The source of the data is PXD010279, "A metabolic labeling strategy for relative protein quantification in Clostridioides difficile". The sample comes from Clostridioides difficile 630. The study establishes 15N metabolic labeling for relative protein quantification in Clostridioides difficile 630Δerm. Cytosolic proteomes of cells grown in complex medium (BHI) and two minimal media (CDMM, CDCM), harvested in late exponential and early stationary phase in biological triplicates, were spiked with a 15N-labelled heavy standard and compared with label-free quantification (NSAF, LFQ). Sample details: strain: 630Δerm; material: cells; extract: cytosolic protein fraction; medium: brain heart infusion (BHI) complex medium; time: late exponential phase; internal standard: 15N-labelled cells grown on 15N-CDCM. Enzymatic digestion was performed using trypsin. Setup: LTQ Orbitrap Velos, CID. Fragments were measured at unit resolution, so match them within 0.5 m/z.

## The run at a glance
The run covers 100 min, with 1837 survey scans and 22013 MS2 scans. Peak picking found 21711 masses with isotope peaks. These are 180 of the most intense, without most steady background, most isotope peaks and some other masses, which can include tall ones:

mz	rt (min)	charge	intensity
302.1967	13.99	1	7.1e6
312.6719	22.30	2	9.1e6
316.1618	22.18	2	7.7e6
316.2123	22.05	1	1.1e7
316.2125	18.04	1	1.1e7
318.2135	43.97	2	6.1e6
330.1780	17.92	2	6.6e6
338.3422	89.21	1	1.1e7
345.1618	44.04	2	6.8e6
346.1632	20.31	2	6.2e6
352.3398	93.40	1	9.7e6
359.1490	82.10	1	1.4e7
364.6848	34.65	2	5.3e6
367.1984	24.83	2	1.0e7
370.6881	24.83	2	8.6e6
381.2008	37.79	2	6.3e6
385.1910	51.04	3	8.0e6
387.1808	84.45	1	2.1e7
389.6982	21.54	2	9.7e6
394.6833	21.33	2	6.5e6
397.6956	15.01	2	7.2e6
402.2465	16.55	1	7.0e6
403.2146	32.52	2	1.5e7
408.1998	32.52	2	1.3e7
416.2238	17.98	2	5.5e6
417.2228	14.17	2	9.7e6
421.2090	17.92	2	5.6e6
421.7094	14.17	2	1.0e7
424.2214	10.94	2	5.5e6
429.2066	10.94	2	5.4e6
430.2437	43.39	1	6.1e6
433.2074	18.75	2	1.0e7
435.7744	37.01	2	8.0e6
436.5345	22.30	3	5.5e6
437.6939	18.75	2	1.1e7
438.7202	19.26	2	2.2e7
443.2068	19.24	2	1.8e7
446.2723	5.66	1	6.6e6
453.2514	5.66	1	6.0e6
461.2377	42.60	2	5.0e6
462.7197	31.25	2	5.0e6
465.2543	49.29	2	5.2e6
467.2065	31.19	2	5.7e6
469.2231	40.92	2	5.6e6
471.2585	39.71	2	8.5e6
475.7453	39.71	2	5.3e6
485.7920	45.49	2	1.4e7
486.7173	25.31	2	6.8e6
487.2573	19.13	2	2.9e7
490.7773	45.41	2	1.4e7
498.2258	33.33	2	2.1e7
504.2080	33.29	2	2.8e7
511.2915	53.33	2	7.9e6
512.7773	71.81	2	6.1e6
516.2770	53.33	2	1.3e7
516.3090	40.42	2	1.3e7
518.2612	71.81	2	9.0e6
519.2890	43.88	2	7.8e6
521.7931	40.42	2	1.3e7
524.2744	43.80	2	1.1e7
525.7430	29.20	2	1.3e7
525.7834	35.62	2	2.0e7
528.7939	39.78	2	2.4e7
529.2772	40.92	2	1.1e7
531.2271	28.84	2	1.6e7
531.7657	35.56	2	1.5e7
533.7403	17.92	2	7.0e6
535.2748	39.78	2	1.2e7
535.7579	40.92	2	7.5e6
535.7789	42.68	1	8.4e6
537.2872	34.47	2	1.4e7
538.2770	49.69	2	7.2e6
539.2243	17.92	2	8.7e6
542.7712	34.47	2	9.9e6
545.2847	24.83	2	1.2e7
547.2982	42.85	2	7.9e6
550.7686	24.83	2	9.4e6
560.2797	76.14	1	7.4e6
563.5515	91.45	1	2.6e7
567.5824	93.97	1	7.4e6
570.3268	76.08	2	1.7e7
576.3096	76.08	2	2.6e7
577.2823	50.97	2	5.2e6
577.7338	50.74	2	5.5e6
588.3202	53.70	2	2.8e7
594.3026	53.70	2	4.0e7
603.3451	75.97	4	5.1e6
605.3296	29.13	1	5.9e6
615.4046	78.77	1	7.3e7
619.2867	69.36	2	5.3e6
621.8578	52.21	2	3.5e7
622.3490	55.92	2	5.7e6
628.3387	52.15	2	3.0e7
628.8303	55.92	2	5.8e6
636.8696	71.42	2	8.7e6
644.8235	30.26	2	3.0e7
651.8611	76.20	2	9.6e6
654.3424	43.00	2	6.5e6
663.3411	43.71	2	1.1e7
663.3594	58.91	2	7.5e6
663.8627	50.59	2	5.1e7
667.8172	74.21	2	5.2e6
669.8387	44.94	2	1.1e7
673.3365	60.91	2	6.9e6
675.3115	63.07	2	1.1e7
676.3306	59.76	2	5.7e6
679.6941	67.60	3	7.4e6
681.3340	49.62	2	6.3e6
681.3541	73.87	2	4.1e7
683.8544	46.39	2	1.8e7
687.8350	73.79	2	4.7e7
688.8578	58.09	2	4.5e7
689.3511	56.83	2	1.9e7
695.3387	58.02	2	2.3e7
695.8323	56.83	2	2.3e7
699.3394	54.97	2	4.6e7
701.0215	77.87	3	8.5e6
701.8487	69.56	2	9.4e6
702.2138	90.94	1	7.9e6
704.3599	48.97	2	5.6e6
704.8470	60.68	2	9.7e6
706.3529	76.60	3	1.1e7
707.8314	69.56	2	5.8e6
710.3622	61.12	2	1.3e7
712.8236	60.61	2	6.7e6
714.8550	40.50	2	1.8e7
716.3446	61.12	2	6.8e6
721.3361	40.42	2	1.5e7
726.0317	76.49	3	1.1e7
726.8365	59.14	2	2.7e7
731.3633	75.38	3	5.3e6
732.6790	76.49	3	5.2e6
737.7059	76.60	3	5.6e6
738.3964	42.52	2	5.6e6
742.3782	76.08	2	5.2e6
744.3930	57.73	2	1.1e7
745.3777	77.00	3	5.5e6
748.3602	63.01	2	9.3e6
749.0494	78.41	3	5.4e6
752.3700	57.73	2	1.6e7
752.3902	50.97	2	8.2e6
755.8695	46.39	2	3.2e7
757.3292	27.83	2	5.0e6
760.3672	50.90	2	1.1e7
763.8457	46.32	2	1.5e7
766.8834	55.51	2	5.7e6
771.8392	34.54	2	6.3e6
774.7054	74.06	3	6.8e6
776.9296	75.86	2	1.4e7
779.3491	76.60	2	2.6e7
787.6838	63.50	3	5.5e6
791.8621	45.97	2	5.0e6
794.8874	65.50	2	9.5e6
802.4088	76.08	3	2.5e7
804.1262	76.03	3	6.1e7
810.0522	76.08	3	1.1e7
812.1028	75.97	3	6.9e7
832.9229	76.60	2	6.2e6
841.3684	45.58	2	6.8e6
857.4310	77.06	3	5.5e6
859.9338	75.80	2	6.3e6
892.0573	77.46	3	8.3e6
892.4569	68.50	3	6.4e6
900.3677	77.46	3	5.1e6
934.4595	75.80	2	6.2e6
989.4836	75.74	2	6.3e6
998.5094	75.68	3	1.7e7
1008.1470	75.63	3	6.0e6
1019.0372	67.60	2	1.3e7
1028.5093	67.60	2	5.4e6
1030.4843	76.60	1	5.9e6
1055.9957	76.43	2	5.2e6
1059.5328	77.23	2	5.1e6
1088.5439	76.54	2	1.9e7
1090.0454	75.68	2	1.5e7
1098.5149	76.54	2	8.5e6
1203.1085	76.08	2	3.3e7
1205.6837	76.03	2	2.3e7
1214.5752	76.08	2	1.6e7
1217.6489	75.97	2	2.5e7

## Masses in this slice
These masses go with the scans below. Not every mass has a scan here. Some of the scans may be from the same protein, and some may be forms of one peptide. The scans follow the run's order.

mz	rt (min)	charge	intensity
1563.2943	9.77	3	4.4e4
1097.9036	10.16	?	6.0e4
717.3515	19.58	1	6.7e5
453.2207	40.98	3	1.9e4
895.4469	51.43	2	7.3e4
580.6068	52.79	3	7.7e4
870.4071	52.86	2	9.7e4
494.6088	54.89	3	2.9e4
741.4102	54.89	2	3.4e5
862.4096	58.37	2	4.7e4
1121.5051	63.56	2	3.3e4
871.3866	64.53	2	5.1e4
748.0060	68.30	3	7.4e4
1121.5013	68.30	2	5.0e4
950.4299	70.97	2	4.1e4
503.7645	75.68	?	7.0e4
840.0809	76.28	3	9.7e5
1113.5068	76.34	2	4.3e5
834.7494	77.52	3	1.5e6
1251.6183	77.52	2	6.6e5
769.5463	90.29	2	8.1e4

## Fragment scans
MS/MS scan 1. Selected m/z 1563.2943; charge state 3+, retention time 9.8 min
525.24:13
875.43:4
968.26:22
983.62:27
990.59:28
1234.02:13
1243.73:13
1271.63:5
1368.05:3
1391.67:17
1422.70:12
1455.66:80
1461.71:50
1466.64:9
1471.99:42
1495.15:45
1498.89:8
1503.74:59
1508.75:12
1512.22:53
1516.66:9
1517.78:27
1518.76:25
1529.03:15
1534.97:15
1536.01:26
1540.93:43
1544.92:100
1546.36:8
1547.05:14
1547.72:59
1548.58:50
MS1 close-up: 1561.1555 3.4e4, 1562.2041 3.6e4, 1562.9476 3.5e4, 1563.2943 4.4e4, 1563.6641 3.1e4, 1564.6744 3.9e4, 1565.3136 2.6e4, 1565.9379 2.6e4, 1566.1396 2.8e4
Rank 1: unknown

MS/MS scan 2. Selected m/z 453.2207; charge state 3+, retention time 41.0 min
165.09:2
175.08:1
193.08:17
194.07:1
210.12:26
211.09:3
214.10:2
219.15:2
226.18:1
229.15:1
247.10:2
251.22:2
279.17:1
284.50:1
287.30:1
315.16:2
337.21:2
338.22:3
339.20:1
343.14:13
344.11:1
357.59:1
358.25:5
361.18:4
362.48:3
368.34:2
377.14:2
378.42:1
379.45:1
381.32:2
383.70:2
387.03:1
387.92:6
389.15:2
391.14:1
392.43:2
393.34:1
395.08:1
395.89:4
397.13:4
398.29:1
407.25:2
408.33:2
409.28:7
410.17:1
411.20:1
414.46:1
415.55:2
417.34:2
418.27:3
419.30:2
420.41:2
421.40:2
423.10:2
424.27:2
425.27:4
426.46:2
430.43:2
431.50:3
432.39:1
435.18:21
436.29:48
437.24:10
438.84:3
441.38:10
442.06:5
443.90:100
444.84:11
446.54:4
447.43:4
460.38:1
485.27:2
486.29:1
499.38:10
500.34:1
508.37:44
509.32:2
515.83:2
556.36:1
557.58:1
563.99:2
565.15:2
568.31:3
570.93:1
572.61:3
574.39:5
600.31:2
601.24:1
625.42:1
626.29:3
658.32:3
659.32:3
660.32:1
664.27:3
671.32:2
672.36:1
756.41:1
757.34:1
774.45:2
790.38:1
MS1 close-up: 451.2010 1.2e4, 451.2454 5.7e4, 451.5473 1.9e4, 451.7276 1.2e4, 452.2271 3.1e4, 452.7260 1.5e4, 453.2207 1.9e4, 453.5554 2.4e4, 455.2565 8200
Rank 1: GGVEPQSENVWR [very strong]
Marked peaks: 214.10 is b3, 343.14 is b4, 361.18 is y2, 395.89 is y6^2, 499.38 is b10^2 or y8-H2O^2, 508.37 is y8^2, 568.31 is b6, 574.39 is y4

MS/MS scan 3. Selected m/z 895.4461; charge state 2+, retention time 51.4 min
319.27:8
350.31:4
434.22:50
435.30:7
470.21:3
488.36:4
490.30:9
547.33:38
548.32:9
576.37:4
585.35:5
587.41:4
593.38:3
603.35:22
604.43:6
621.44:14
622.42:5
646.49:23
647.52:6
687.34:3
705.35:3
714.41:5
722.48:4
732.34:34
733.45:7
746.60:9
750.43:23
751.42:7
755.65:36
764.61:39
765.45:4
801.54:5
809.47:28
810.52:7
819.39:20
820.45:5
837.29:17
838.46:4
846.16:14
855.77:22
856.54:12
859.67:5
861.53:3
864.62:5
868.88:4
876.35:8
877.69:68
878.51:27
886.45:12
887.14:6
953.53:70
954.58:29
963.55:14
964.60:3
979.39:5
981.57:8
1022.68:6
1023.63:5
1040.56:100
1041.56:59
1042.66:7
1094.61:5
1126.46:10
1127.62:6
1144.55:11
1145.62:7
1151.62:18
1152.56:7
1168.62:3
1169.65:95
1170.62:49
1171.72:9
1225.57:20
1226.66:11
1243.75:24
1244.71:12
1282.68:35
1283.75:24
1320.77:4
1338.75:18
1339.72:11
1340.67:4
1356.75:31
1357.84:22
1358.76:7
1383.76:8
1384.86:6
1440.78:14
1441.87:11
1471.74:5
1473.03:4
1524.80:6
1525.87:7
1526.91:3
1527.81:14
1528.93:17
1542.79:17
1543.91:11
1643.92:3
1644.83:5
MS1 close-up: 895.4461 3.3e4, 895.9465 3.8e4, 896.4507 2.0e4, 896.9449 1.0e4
Rank 1: VYSGTLESGSYVLN[Deamidated]ATK [very strong]
Marked peaks: 319.27 is y3, 350.31 is b3, 434.22 is y4, 435.30 is y4+i, 490.30 is b5-H2O, 547.33 is y5, 548.32 is y5+i, 585.35 is y11^2, 593.38 is a6, 603.35 is b6-H2O, 604.43 is b6-H2O+i, 621.44 is b6, 622.42 is b6+i, 646.49 is y6, 647.52 is y6+i, 722.48 is a7, 732.34 is b7-H2O, 733.45 is b7-H2O+i, 750.43 is b7, 751.42 is b7+i, 755.65 is y15-H2O^2, 764.61 is y15^2, 809.47 is y7, 810.52 is y7+i, 819.39 is b8-H2O, 820.45 is b8-H2O+i, 837.29 is b8 or y16-H2O^2, 846.16 is y16^2, 876.35 is b9-H2O, 886.45 is parent-H2O^2, 953.53 is y9, 954.58 is y9+i, 963.55 is b10-H2O, 964.60 is b10-H2O+i, 981.57 is b10, 1040.56 is y10, 1041.56 is y10+i, 1126.46 is b11-H2O, 1127.62 is b11-H2O+i, 1144.55 is b11, 1145.62 is b11+i, 1151.62 is y11-H2O, 1169.65 is y11, 1170.62 is y11+i, 1225.57 is b12-H2O, 1226.66 is b12-H2O+i, 1243.75 is b12, 1244.71 is b12+i, 1282.68 is y12, 1283.75 is y12+i, 1338.75 is b13-H2O, 1339.72 is b13-H2O+i, 1356.75 is b13, 1357.84 is b13+i, 1383.76 is y13, 1384.86 is y13+i, 1440.78 is y14, 1441.87 is y14+i, 1471.74 is b14, 1524.80 is b15-H2O, 1525.87 is b15-NH3, 1526.91 is b15-NH3+i, 1527.81 is y15, 1542.79 is b15, 1543.91 is b15+i, 1643.92 is b16

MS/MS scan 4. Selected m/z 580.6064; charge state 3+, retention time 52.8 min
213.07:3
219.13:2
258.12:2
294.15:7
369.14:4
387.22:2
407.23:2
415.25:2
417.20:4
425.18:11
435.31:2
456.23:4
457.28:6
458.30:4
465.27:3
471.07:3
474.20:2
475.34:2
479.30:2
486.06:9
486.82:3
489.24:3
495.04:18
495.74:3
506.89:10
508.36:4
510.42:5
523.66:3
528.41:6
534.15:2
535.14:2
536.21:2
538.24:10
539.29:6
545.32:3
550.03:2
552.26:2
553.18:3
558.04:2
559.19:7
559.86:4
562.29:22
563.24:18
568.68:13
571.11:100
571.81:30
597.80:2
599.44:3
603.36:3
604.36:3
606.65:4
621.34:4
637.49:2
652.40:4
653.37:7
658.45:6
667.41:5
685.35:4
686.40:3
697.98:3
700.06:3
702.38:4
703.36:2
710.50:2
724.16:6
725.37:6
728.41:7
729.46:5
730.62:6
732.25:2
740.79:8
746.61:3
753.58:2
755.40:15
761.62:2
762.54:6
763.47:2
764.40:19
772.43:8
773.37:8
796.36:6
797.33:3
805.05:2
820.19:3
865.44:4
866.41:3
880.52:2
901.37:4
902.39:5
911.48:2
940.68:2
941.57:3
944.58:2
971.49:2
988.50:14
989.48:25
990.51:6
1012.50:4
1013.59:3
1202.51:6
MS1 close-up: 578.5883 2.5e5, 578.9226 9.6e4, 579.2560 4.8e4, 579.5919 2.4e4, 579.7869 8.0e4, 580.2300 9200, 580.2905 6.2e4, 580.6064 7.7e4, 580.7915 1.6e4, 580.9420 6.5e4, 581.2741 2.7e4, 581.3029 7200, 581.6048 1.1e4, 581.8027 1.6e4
Rank 1: LVESVAETDEELMM[Oxidation]K [strong]; alternatively LVESVAETDEELM[Oxidation]MK [very weak]
Marked peaks, assuming the first: 294.15 is y2, 425.18 is y3, 456.23 is y7^2, 506.89 is y8^2, 538.24 is y4, 562.29 is y9-H2O^2, 571.11 is y9^2, 599.44 is b6, 667.41 is y5, 728.41 is b7, 755.40 is y13-H2O^2, 764.40 is y13^2, 796.36 is y6, 911.48 is y7, 944.58 is b9, 1012.50 is y8, 1202.51 is b11

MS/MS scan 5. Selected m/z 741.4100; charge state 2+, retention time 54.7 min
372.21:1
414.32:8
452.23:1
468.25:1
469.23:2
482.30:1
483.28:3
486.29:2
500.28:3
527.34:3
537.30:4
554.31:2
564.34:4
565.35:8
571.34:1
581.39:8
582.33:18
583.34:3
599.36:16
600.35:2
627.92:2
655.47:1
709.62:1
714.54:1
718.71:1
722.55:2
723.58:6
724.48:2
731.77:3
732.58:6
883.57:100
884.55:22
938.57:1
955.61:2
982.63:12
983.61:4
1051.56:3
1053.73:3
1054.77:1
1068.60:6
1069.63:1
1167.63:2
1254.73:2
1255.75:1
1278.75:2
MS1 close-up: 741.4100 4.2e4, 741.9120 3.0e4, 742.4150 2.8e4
Rank 1: LNSNAVPMQLPIGK [very strong]
Marked peaks: 414.32 is y4, 482.30 is b5-H2O, 483.28 is b5-NH3, 500.28 is b5, 581.39 is b6-H2O, 582.33 is b6-NH3, 583.34 is b6-NH3+i, 599.36 is b6, 600.35 is b6+i, 655.47 is y6, 732.58 is parent-H2O^2, 883.57 is y8, 884.55 is y8+i, 982.63 is y9, 983.61 is y9+i, 1051.56 is b10-NH3, 1053.73 is y10, 1054.77 is y10+i, 1068.60 is b10, 1069.63 is b10+i, 1254.73 is y12, 1255.75 is y12+i, 1278.75 is b12

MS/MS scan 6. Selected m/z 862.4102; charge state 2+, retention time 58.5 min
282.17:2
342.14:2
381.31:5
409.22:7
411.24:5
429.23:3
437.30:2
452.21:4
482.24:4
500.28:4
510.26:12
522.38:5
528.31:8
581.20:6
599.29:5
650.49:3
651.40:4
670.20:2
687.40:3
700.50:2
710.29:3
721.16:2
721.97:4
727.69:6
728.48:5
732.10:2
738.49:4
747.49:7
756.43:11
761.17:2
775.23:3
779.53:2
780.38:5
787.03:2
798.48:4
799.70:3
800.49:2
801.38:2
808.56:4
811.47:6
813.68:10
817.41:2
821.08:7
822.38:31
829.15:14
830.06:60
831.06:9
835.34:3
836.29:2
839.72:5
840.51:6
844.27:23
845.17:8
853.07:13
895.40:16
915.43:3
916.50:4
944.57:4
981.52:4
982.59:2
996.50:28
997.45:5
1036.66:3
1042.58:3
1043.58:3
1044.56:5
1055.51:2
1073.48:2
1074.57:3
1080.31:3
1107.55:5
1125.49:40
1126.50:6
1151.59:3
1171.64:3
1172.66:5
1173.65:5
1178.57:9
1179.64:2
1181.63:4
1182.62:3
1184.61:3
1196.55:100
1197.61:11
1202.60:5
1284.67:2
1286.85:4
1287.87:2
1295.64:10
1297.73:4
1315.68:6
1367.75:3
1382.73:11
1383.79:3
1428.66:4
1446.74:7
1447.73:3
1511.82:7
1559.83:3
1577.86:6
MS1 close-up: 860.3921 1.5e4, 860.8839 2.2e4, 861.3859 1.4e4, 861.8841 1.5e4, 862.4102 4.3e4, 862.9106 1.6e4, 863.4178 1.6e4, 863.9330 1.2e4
Compared with scan 4, this peptide measures about 15.99 Da lighter. The peaks in common include scan 4's b9 and b11. Moved by the same mass: that scan's y3 to 409.22, y4 to 522.38, y5 to 651.40, y6 to 780.38, y7 to 895.40.
Rank 1: LVESVAETDEELMMK [very strong]
Marked peaks: 342.14 is b3, 409.22 is y3, 411.24 is b4-H2O, 429.23 is b4, 500.28 is a5, 510.26 is b5-H2O, 522.38 is y4, 528.31 is b5, 651.40 is y5, 756.43 is y13^2, 780.38 is y6, 811.47 is b8-H2O, 895.40 is y7, 916.50 is a9, 944.57 is b9, 996.50 is y8, 997.45 is y8+i, 1055.51 is b10-H2O, 1073.48 is b10, 1107.55 is y9-H2O, 1125.49 is y9, 1126.50 is y9+i, 1178.57 is y10-H2O, 1179.64 is y10-H2O+i, 1184.61 is b11-H2O, 1196.55 is y10, 1197.61 is y10+i, 1202.60 is b11, 1295.64 is y11, 1297.73 is b12-H2O, 1315.68 is b12, 1382.73 is y12, 1383.79 is y12+i, 1428.66 is b13-H2O, 1446.74 is b13, 1447.73 is b13+i, 1577.86 is b14

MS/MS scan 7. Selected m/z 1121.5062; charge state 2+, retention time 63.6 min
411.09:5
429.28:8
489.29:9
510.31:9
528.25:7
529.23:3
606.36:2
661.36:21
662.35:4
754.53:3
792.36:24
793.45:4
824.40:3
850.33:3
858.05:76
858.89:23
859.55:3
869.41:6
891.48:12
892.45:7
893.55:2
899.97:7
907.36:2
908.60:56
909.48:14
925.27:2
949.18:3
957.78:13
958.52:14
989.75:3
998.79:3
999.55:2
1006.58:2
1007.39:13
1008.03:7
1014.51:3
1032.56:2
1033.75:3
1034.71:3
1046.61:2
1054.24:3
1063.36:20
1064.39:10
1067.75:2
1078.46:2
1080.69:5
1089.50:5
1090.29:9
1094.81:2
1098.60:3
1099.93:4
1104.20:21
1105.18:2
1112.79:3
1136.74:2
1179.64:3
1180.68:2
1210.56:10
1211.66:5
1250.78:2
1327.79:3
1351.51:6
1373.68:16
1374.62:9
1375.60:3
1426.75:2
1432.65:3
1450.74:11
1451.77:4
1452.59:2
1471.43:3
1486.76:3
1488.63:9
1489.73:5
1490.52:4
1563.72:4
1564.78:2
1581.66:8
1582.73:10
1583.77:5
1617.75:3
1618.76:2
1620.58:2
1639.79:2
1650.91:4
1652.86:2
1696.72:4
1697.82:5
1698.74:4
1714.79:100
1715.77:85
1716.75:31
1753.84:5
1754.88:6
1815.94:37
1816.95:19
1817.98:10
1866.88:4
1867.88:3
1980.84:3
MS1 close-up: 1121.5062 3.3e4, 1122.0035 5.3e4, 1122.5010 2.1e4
Rank 1: VEVVTPEDYM[Oxidation]GDVMGDLNSR [very strong]
Marked peaks: 489.29 is y4, 510.31 is b5-H2O, 528.25 is b5, 529.23 is b5+i, 661.36 is y6, 662.35 is y6+i, 754.53 is b7, 792.36 is y7, 793.45 is y7+i, 858.05 is y15^2, 869.41 is b8, 891.48 is y8, 892.45 is y8+i, 908.60 is y16^2, 957.78 is y17^2, 1006.58 is y9, 1007.39 is y18^2, 1014.51 is b9-H2O, 1032.56 is b9, 1179.64 is b10, 1180.68 is b10+i, 1210.56 is y11, 1211.66 is y11+i, 1351.51 is b12, 1373.68 is y12, 1374.62 is y12+i, 1432.65 is b13-H2O, 1450.74 is b13, 1451.77 is b13+i, 1488.63 is y13, 1489.73 is y13+i, 1563.72 is b14-H2O, 1564.78 is b14-H2O+i, 1581.66 is b14, 1617.75 is y14, 1618.76 is y14+i, 1696.72 is y15-H2O, 1714.79 is y15, 1715.77 is y15+i, 1753.84 is b16, 1754.88 is b16+i, 1815.94 is y16, 1816.95 is y16+i, 1866.88 is b17, 1867.88 is b17+i, 1980.84 is b18

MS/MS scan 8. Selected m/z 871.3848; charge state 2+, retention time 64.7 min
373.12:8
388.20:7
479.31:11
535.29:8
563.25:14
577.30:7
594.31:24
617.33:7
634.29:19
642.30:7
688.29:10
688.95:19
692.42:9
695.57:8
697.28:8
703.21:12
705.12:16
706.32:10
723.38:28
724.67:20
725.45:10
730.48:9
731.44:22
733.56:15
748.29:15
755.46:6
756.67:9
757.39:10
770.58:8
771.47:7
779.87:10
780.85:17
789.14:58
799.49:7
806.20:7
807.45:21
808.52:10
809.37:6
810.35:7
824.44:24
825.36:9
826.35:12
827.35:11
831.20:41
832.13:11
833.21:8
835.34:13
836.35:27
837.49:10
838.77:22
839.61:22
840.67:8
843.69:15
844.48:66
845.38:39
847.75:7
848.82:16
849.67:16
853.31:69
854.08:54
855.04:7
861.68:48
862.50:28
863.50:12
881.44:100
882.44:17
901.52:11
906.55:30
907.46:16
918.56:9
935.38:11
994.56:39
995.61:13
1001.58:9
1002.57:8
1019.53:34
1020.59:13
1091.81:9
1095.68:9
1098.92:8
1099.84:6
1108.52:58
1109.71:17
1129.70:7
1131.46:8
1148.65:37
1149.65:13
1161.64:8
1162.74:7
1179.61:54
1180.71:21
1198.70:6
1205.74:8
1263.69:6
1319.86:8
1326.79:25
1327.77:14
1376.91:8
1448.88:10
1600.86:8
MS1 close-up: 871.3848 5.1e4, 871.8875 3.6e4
Rank 1: GGDWFANLGTEDSSGTK [very strong]
Marked peaks: 388.20 is a4, 479.31 is y5, 535.29 is a5, 563.25 is b5, 577.30 is y6-NH3, 594.31 is y6, 617.33 is b6-NH3, 634.29 is b6, 723.38 is y7, 731.44 is b7-NH3, 748.29 is b7, 807.45 is y8-NH3, 808.52 is y8-NH3+i, 824.44 is y8, 825.36 is y8+i, 881.44 is y9, 882.44 is y9+i, 901.52 is b9-NH3, 918.56 is b9, 994.56 is y10, 995.61 is y10+i, 1001.58 is b10-H2O, 1019.53 is b10, 1020.59 is b10+i, 1108.52 is y11, 1109.71 is y11+i, 1131.46 is b11-NH3, 1148.65 is b11, 1149.65 is b11+i, 1161.64 is y12-H2O, 1162.74 is y12-H2O+i, 1179.61 is y12, 1180.71 is y12+i, 1263.69 is b12, 1326.79 is y13, 1327.77 is y13+i

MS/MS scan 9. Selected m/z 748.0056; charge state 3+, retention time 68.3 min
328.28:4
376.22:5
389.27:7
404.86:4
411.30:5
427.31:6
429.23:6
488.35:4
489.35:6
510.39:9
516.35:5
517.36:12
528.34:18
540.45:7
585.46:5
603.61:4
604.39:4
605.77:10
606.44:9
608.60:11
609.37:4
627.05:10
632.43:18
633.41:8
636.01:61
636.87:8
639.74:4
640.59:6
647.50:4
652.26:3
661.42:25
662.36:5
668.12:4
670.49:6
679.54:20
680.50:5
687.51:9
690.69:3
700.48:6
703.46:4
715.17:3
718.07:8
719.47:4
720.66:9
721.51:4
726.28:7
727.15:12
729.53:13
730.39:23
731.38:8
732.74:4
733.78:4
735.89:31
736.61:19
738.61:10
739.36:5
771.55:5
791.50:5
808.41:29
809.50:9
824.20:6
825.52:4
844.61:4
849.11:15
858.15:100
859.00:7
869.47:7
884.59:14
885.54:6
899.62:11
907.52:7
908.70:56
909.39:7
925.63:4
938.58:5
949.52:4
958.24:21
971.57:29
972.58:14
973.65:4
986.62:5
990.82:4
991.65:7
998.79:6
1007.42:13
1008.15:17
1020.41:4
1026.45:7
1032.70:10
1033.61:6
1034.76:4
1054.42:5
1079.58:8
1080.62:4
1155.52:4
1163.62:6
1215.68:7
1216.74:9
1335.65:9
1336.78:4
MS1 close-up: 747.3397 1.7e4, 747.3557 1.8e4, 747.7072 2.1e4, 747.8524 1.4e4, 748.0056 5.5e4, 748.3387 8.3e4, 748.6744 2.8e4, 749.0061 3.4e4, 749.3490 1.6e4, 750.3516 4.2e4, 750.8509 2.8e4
Same neutral mass as scan 7, at another charge, but 5 min later. A modification may sit on another residue here, which would move the fragments between the two sites. Recurring here: that scan's b8, b9, y4, y6, y15^2, y16^2, y17^2 and y18^2.
Rank 1: VEVVTPEDYMGDVM[Oxidation]GDLNSR [very strong]
Marked peaks: 328.28 is b3, 376.22 is y3, 427.31 is b4, 489.35 is y4, 510.39 is b5-H2O, 528.34 is b5, 540.45 is y10^2, 604.39 is y5, 605.77 is y11^2, 661.42 is y6, 662.36 is y6+i, 687.51 is y12^2, 735.89 is y13-H2O^2, 808.41 is y7, 849.11 is y15-H2O^2, 858.15 is y15^2, 869.47 is b8, 899.62 is y16-H2O^2, 907.52 is y8, 908.70 is y16^2, 958.24 is y17^2, 1007.42 is y18^2, 1032.70 is b9, 1033.61 is b9+i, 1079.58 is y10, 1080.62 is y10+i, 1163.62 is b10, 1335.65 is b12, 1336.78 is b12+i

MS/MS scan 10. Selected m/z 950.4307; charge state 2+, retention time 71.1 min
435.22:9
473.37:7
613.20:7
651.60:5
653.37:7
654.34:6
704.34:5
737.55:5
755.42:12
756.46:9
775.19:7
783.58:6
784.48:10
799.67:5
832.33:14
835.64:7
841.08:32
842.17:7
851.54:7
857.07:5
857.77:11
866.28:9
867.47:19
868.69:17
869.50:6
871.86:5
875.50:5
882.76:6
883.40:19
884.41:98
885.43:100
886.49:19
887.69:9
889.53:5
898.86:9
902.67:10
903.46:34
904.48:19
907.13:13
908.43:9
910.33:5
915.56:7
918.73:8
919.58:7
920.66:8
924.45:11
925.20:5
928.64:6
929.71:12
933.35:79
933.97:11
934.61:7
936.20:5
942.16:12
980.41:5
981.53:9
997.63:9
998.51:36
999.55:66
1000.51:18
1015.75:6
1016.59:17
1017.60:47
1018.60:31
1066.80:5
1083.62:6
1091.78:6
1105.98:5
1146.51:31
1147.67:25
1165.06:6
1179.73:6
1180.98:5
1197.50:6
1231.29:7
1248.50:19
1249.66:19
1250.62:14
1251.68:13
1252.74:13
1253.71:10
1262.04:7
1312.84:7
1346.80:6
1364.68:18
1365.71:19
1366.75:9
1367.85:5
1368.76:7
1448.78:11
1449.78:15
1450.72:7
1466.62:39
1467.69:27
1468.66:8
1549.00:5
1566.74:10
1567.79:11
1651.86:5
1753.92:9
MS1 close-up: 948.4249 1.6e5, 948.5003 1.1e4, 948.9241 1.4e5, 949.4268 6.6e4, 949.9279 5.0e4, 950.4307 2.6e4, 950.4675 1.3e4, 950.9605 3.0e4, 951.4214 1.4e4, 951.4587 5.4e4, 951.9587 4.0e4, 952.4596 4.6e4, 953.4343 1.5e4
Rank 1: no reliable match

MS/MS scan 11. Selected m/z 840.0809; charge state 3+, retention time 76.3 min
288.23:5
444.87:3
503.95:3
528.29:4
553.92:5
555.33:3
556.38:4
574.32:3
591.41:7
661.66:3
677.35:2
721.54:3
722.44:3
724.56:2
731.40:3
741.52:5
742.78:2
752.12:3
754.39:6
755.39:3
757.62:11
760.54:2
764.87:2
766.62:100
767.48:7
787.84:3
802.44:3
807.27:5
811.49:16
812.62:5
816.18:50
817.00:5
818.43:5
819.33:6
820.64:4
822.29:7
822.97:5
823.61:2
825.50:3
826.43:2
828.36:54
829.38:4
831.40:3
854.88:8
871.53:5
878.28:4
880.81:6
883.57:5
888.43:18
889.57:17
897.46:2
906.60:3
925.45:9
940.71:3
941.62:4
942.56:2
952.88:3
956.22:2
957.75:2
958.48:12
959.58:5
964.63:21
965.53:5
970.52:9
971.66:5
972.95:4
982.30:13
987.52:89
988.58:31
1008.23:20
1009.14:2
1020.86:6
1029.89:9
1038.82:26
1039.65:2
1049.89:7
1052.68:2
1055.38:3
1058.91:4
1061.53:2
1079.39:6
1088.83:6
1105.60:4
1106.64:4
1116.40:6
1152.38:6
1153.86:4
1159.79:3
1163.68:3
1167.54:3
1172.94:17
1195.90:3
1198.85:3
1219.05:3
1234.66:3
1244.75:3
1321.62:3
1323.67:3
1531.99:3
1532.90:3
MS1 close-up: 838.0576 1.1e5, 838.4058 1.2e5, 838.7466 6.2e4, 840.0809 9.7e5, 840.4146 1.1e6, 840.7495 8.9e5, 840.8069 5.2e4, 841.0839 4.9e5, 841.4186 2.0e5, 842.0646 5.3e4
Rank 1: SGAQVINAFVPLSEM[Oxidation]FGYSTDLR [very strong]
Marked peaks: 288.23 is y2, 556.38 is b6, 574.32 is y5-NH3, 591.41 is y5, 741.52 is b8, 754.39 is y6, 755.39 is y6+i, 757.62 is y13-H2O^2, 766.62 is y13^2, 811.49 is y7, 812.62 is y7+i, 816.18 is y14^2, 888.43 is b9, 958.48 is y8, 964.63 is b18^2, 970.52 is b10-NH3, 971.66 is b10-NH3+i, 982.30 is y17^2, 987.52 is b10, 988.58 is b10+i, 1008.23 is b19^2, 1029.89 is y18-H2O^2 or y18-NH3^2, 1038.82 is y18^2, 1105.60 is y9, 1106.64 is y9+i, 1172.94 is b22^2, 1234.66 is y10, 1321.62 is y11

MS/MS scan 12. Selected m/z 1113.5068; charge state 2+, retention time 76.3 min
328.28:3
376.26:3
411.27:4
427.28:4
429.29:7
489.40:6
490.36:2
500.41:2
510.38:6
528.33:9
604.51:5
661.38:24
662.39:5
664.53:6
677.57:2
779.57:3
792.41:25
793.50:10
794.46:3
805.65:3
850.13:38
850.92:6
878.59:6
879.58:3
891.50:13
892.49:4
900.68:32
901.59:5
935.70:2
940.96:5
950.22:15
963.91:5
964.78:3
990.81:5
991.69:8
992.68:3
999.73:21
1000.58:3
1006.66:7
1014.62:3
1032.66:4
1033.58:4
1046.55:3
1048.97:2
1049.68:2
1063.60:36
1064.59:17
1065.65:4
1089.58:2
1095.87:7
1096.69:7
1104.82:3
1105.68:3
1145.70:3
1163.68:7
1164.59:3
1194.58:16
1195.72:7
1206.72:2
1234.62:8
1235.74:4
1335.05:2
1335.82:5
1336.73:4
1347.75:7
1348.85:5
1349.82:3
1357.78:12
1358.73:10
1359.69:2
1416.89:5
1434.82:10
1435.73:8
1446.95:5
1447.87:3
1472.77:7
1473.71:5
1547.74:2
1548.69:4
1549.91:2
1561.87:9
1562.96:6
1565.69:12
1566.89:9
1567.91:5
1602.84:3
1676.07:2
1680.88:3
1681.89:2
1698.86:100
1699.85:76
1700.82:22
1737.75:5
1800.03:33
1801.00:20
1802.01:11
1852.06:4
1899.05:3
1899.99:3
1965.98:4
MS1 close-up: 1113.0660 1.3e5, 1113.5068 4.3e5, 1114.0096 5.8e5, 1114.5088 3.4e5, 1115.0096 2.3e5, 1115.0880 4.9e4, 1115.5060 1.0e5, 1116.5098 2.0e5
Against scan 9, this peptide measures about 16.00 Da lighter. Shared peaks include that scan's b5, b9, b10, b12, y3, y4, y5 and y6. Moved by the same mass, divided by the ion's charge: that scan's y7 to 792.41, y8 to 891.50, y10 to 1063.60, y15^2 to 850.13, y16^2 to 900.68.
Rank 1: VEVVTPEDYMGDVMGDLNSR [very strong]
Marked peaks: 328.28 is b3, 376.26 is y3, 427.28 is b4, 489.40 is y4, 490.36 is y4+i, 500.41 is a5, 510.38 is b5-H2O, 528.33 is b5, 604.51 is y5, 661.38 is y6, 662.39 is y6+i, 792.41 is y7, 793.50 is y7+i, 850.13 is y15^2, 891.50 is y8, 892.49 is y8+i, 900.68 is y16^2, 950.22 is y17^2, 999.73 is y18^2, 1006.66 is y9, 1014.62 is b9-H2O, 1032.66 is b9, 1046.55 is y10-NH3, 1063.60 is y10, 1064.59 is y10+i, 1145.70 is b10-H2O, 1163.68 is b10, 1164.59 is b10+i, 1194.58 is y11, 1195.72 is y11+i, 1335.82 is b12, 1336.73 is b12+i, 1357.78 is y12, 1358.73 is y12+i, 1434.82 is b13, 1435.73 is b13+i, 1472.77 is y13, 1473.71 is y13+i, 1547.74 is b14-H2O, 1565.69 is b14, 1566.89 is b14+i, 1680.88 is y15-H2O, 1681.89 is y15-H2O+i, 1698.86 is y15, 1699.85 is y15+i, 1737.75 is b16, 1800.03 is y16, 1801.00 is y16+i

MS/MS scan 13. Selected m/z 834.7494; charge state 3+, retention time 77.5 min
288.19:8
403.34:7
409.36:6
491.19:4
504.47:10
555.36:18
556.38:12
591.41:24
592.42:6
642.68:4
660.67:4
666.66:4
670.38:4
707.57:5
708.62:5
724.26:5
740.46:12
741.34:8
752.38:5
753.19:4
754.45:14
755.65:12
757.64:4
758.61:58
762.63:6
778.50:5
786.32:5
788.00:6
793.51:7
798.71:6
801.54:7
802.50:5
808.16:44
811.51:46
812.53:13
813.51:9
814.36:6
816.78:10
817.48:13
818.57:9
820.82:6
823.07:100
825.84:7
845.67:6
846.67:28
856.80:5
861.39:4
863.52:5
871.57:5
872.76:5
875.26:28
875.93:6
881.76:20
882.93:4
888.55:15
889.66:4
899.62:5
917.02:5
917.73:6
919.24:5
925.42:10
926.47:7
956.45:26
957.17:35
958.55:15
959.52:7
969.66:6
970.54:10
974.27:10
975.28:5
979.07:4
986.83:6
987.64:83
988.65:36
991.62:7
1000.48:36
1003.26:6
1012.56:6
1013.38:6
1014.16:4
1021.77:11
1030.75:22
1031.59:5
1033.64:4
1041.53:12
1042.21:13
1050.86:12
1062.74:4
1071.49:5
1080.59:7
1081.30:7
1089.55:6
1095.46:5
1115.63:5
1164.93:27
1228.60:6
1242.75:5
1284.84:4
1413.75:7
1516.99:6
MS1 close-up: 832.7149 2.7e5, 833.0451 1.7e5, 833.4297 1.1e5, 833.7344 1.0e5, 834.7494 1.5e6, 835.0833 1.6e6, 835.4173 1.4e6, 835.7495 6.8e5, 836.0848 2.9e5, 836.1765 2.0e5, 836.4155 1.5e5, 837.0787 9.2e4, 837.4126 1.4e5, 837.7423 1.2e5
Relative to scan 11, the neutral mass is about 15.99 Da lighter. The peaks in common include that scan's b9, b10, y2, y5, y6, y7 and y8. Shifted by that mass, divided by the ion's charge: scan 11's b18^2 to 956.45, b19^2 to 1000.48, b22^2 to 1164.93, y9 to 1089.55, y13^2 to 758.61.
Rank 1: SGAQVINAFVPLSEMFGYSTDLR [very strong]
Marked peaks: 288.19 is y2, 403.34 is y3, 504.47 is y4, 591.41 is y5, 592.42 is y5+i, 670.38 is b7, 707.57 is b14^2, 754.45 is y6, 758.61 is y13^2, 793.51 is y7-H2O, 808.16 is y14^2, 811.51 is y7, 812.53 is y7+i, 846.67 is b16^2, 875.26 is b17^2, 881.76 is y15^2, 888.55 is b9, 889.66 is b9+i, 917.02 is y16^2, 956.45 is b18^2, 958.55 is y8, 959.52 is y8+i, 969.66 is b10-H2O, 970.54 is b10-NH3, 974.27 is y17^2, 987.64 is b10, 988.65 is b10+i, 1000.48 is b19^2, 1021.77 is y18-H2O^2, 1030.75 is y18^2, 1041.53 is b20-H2O^2, 1050.86 is b20^2, 1089.55 is y9, 1164.93 is b22^2, 1284.84 is b13, 1413.75 is b14

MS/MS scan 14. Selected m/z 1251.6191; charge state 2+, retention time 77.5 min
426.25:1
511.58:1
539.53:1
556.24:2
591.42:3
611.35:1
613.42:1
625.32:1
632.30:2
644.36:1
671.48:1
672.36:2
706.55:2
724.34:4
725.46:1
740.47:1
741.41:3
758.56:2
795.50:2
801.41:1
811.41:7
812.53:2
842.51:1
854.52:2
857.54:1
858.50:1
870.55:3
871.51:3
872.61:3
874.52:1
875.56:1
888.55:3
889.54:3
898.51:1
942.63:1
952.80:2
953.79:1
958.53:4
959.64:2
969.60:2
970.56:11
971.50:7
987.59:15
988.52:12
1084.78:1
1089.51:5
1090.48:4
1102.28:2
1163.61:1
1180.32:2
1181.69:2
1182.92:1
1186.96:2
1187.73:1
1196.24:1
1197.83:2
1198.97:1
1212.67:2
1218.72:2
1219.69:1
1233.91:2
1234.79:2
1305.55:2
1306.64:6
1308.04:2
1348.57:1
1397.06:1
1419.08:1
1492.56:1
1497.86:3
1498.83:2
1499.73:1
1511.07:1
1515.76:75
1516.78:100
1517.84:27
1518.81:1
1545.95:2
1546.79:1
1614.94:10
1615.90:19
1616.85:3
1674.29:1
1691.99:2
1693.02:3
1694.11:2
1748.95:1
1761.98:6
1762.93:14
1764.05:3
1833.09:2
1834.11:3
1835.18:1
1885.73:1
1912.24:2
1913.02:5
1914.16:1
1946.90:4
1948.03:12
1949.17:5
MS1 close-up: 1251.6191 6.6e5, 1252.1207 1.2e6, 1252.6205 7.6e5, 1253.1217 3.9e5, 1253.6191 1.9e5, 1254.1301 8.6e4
The same neutral mass as scan 13, in a different charge state and at about the same time. Recurring here: scan 13's b9, b10, y5, y7, y8 and y9.
Rank 1: SGAQVINAFVPLSEMFGYSTDLR [very strong]
Marked peaks: 591.42 is y5, 724.34 is b8-NH3, 725.46 is b8-NH3+i, 741.41 is b8, 811.41 is y7, 812.53 is y7+i, 870.55 is b9-H2O, 871.51 is b9-NH3, 888.55 is b9, 958.53 is y8, 969.60 is b10-H2O, 970.56 is b10-NH3, 971.50 is b10-NH3+i, 987.59 is b10, 988.52 is b10+i, 1089.51 is y9, 1090.48 is y9+i, 1218.72 is y10, 1219.69 is y10+i, 1305.55 is y11, 1497.86 is y13-H2O, 1515.76 is y13, 1516.78 is a15, 1614.94 is y14, 1761.98 is y15, 1833.09 is y16, 1834.11 is y16+i, 1946.90 is y17

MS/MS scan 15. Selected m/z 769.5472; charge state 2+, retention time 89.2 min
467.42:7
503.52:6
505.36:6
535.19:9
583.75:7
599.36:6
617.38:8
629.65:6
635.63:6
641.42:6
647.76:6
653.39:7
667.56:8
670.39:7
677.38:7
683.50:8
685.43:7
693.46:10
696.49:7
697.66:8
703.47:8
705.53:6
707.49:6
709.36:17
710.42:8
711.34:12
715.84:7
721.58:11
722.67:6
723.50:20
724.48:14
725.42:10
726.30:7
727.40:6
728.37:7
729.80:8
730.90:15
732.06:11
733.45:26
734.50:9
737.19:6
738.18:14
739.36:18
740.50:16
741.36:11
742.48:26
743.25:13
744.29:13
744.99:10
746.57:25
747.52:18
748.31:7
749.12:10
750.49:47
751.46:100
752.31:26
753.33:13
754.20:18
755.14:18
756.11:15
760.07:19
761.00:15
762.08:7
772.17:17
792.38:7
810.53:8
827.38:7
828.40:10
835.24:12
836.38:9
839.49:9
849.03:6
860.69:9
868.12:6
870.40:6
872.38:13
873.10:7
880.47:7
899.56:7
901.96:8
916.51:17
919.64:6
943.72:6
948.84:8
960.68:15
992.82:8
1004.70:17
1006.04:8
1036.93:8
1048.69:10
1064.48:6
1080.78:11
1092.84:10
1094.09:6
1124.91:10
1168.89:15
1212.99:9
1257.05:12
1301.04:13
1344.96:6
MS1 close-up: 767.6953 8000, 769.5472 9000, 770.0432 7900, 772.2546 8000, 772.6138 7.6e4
Rank 1: not identified

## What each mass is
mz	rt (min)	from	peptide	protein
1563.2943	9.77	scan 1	unknown	-
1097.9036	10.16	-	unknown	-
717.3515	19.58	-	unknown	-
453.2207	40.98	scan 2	GGVEPQSENVWR	fusA
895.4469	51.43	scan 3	VYSGTLESGSYVLN[Deamidated]ATK	fusA
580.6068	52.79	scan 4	LVESVAETDEELMM[Oxidation]K (site uncertain)	fusA
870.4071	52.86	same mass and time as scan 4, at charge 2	LVESVAETDEELMM[Oxidation]K (site uncertain)	fusA
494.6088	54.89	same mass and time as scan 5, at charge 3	LNSNAVPMQLPIGK	fusA
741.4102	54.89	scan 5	LNSNAVPMQLPIGK	fusA
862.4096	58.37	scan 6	LVESVAETDEELMMK	fusA
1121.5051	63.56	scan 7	VEVVTPEDYM[Oxidation]GDVMGDLNSR	fusA
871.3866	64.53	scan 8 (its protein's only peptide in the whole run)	GGDWFANLGTEDSSGTK	Iron-only hydrogenase,electron-transferring subunit HymB-like (Q180Q4) (rests on one peptide)
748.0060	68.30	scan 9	VEVVTPEDYMGDVM[Oxidation]GDLNSR	fusA
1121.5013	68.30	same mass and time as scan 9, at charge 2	VEVVTPEDYMGDVM[Oxidation]GDLNSR	fusA
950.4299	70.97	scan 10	unknown	-
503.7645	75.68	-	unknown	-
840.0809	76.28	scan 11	SGAQVINAFVPLSEM[Oxidation]FGYSTDLR	fusA
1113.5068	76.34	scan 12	VEVVTPEDYMGDVMGDLNSR	fusA
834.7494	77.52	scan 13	SGAQVINAFVPLSEMFGYSTDLR	fusA
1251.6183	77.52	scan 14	SGAQVINAFVPLSEMFGYSTDLR	fusA
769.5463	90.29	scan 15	unknown	-

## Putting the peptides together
- Scans 2, 3, 4, 5, 6, 7, 9, 11, 12, 13 and 14: 6 peptides of Elongation factor G (fusA, Q18CF4). These scans cover residues 110-121, 155-168, 214-228, 328-344, 605-624 and 635-657 of its 688 residues.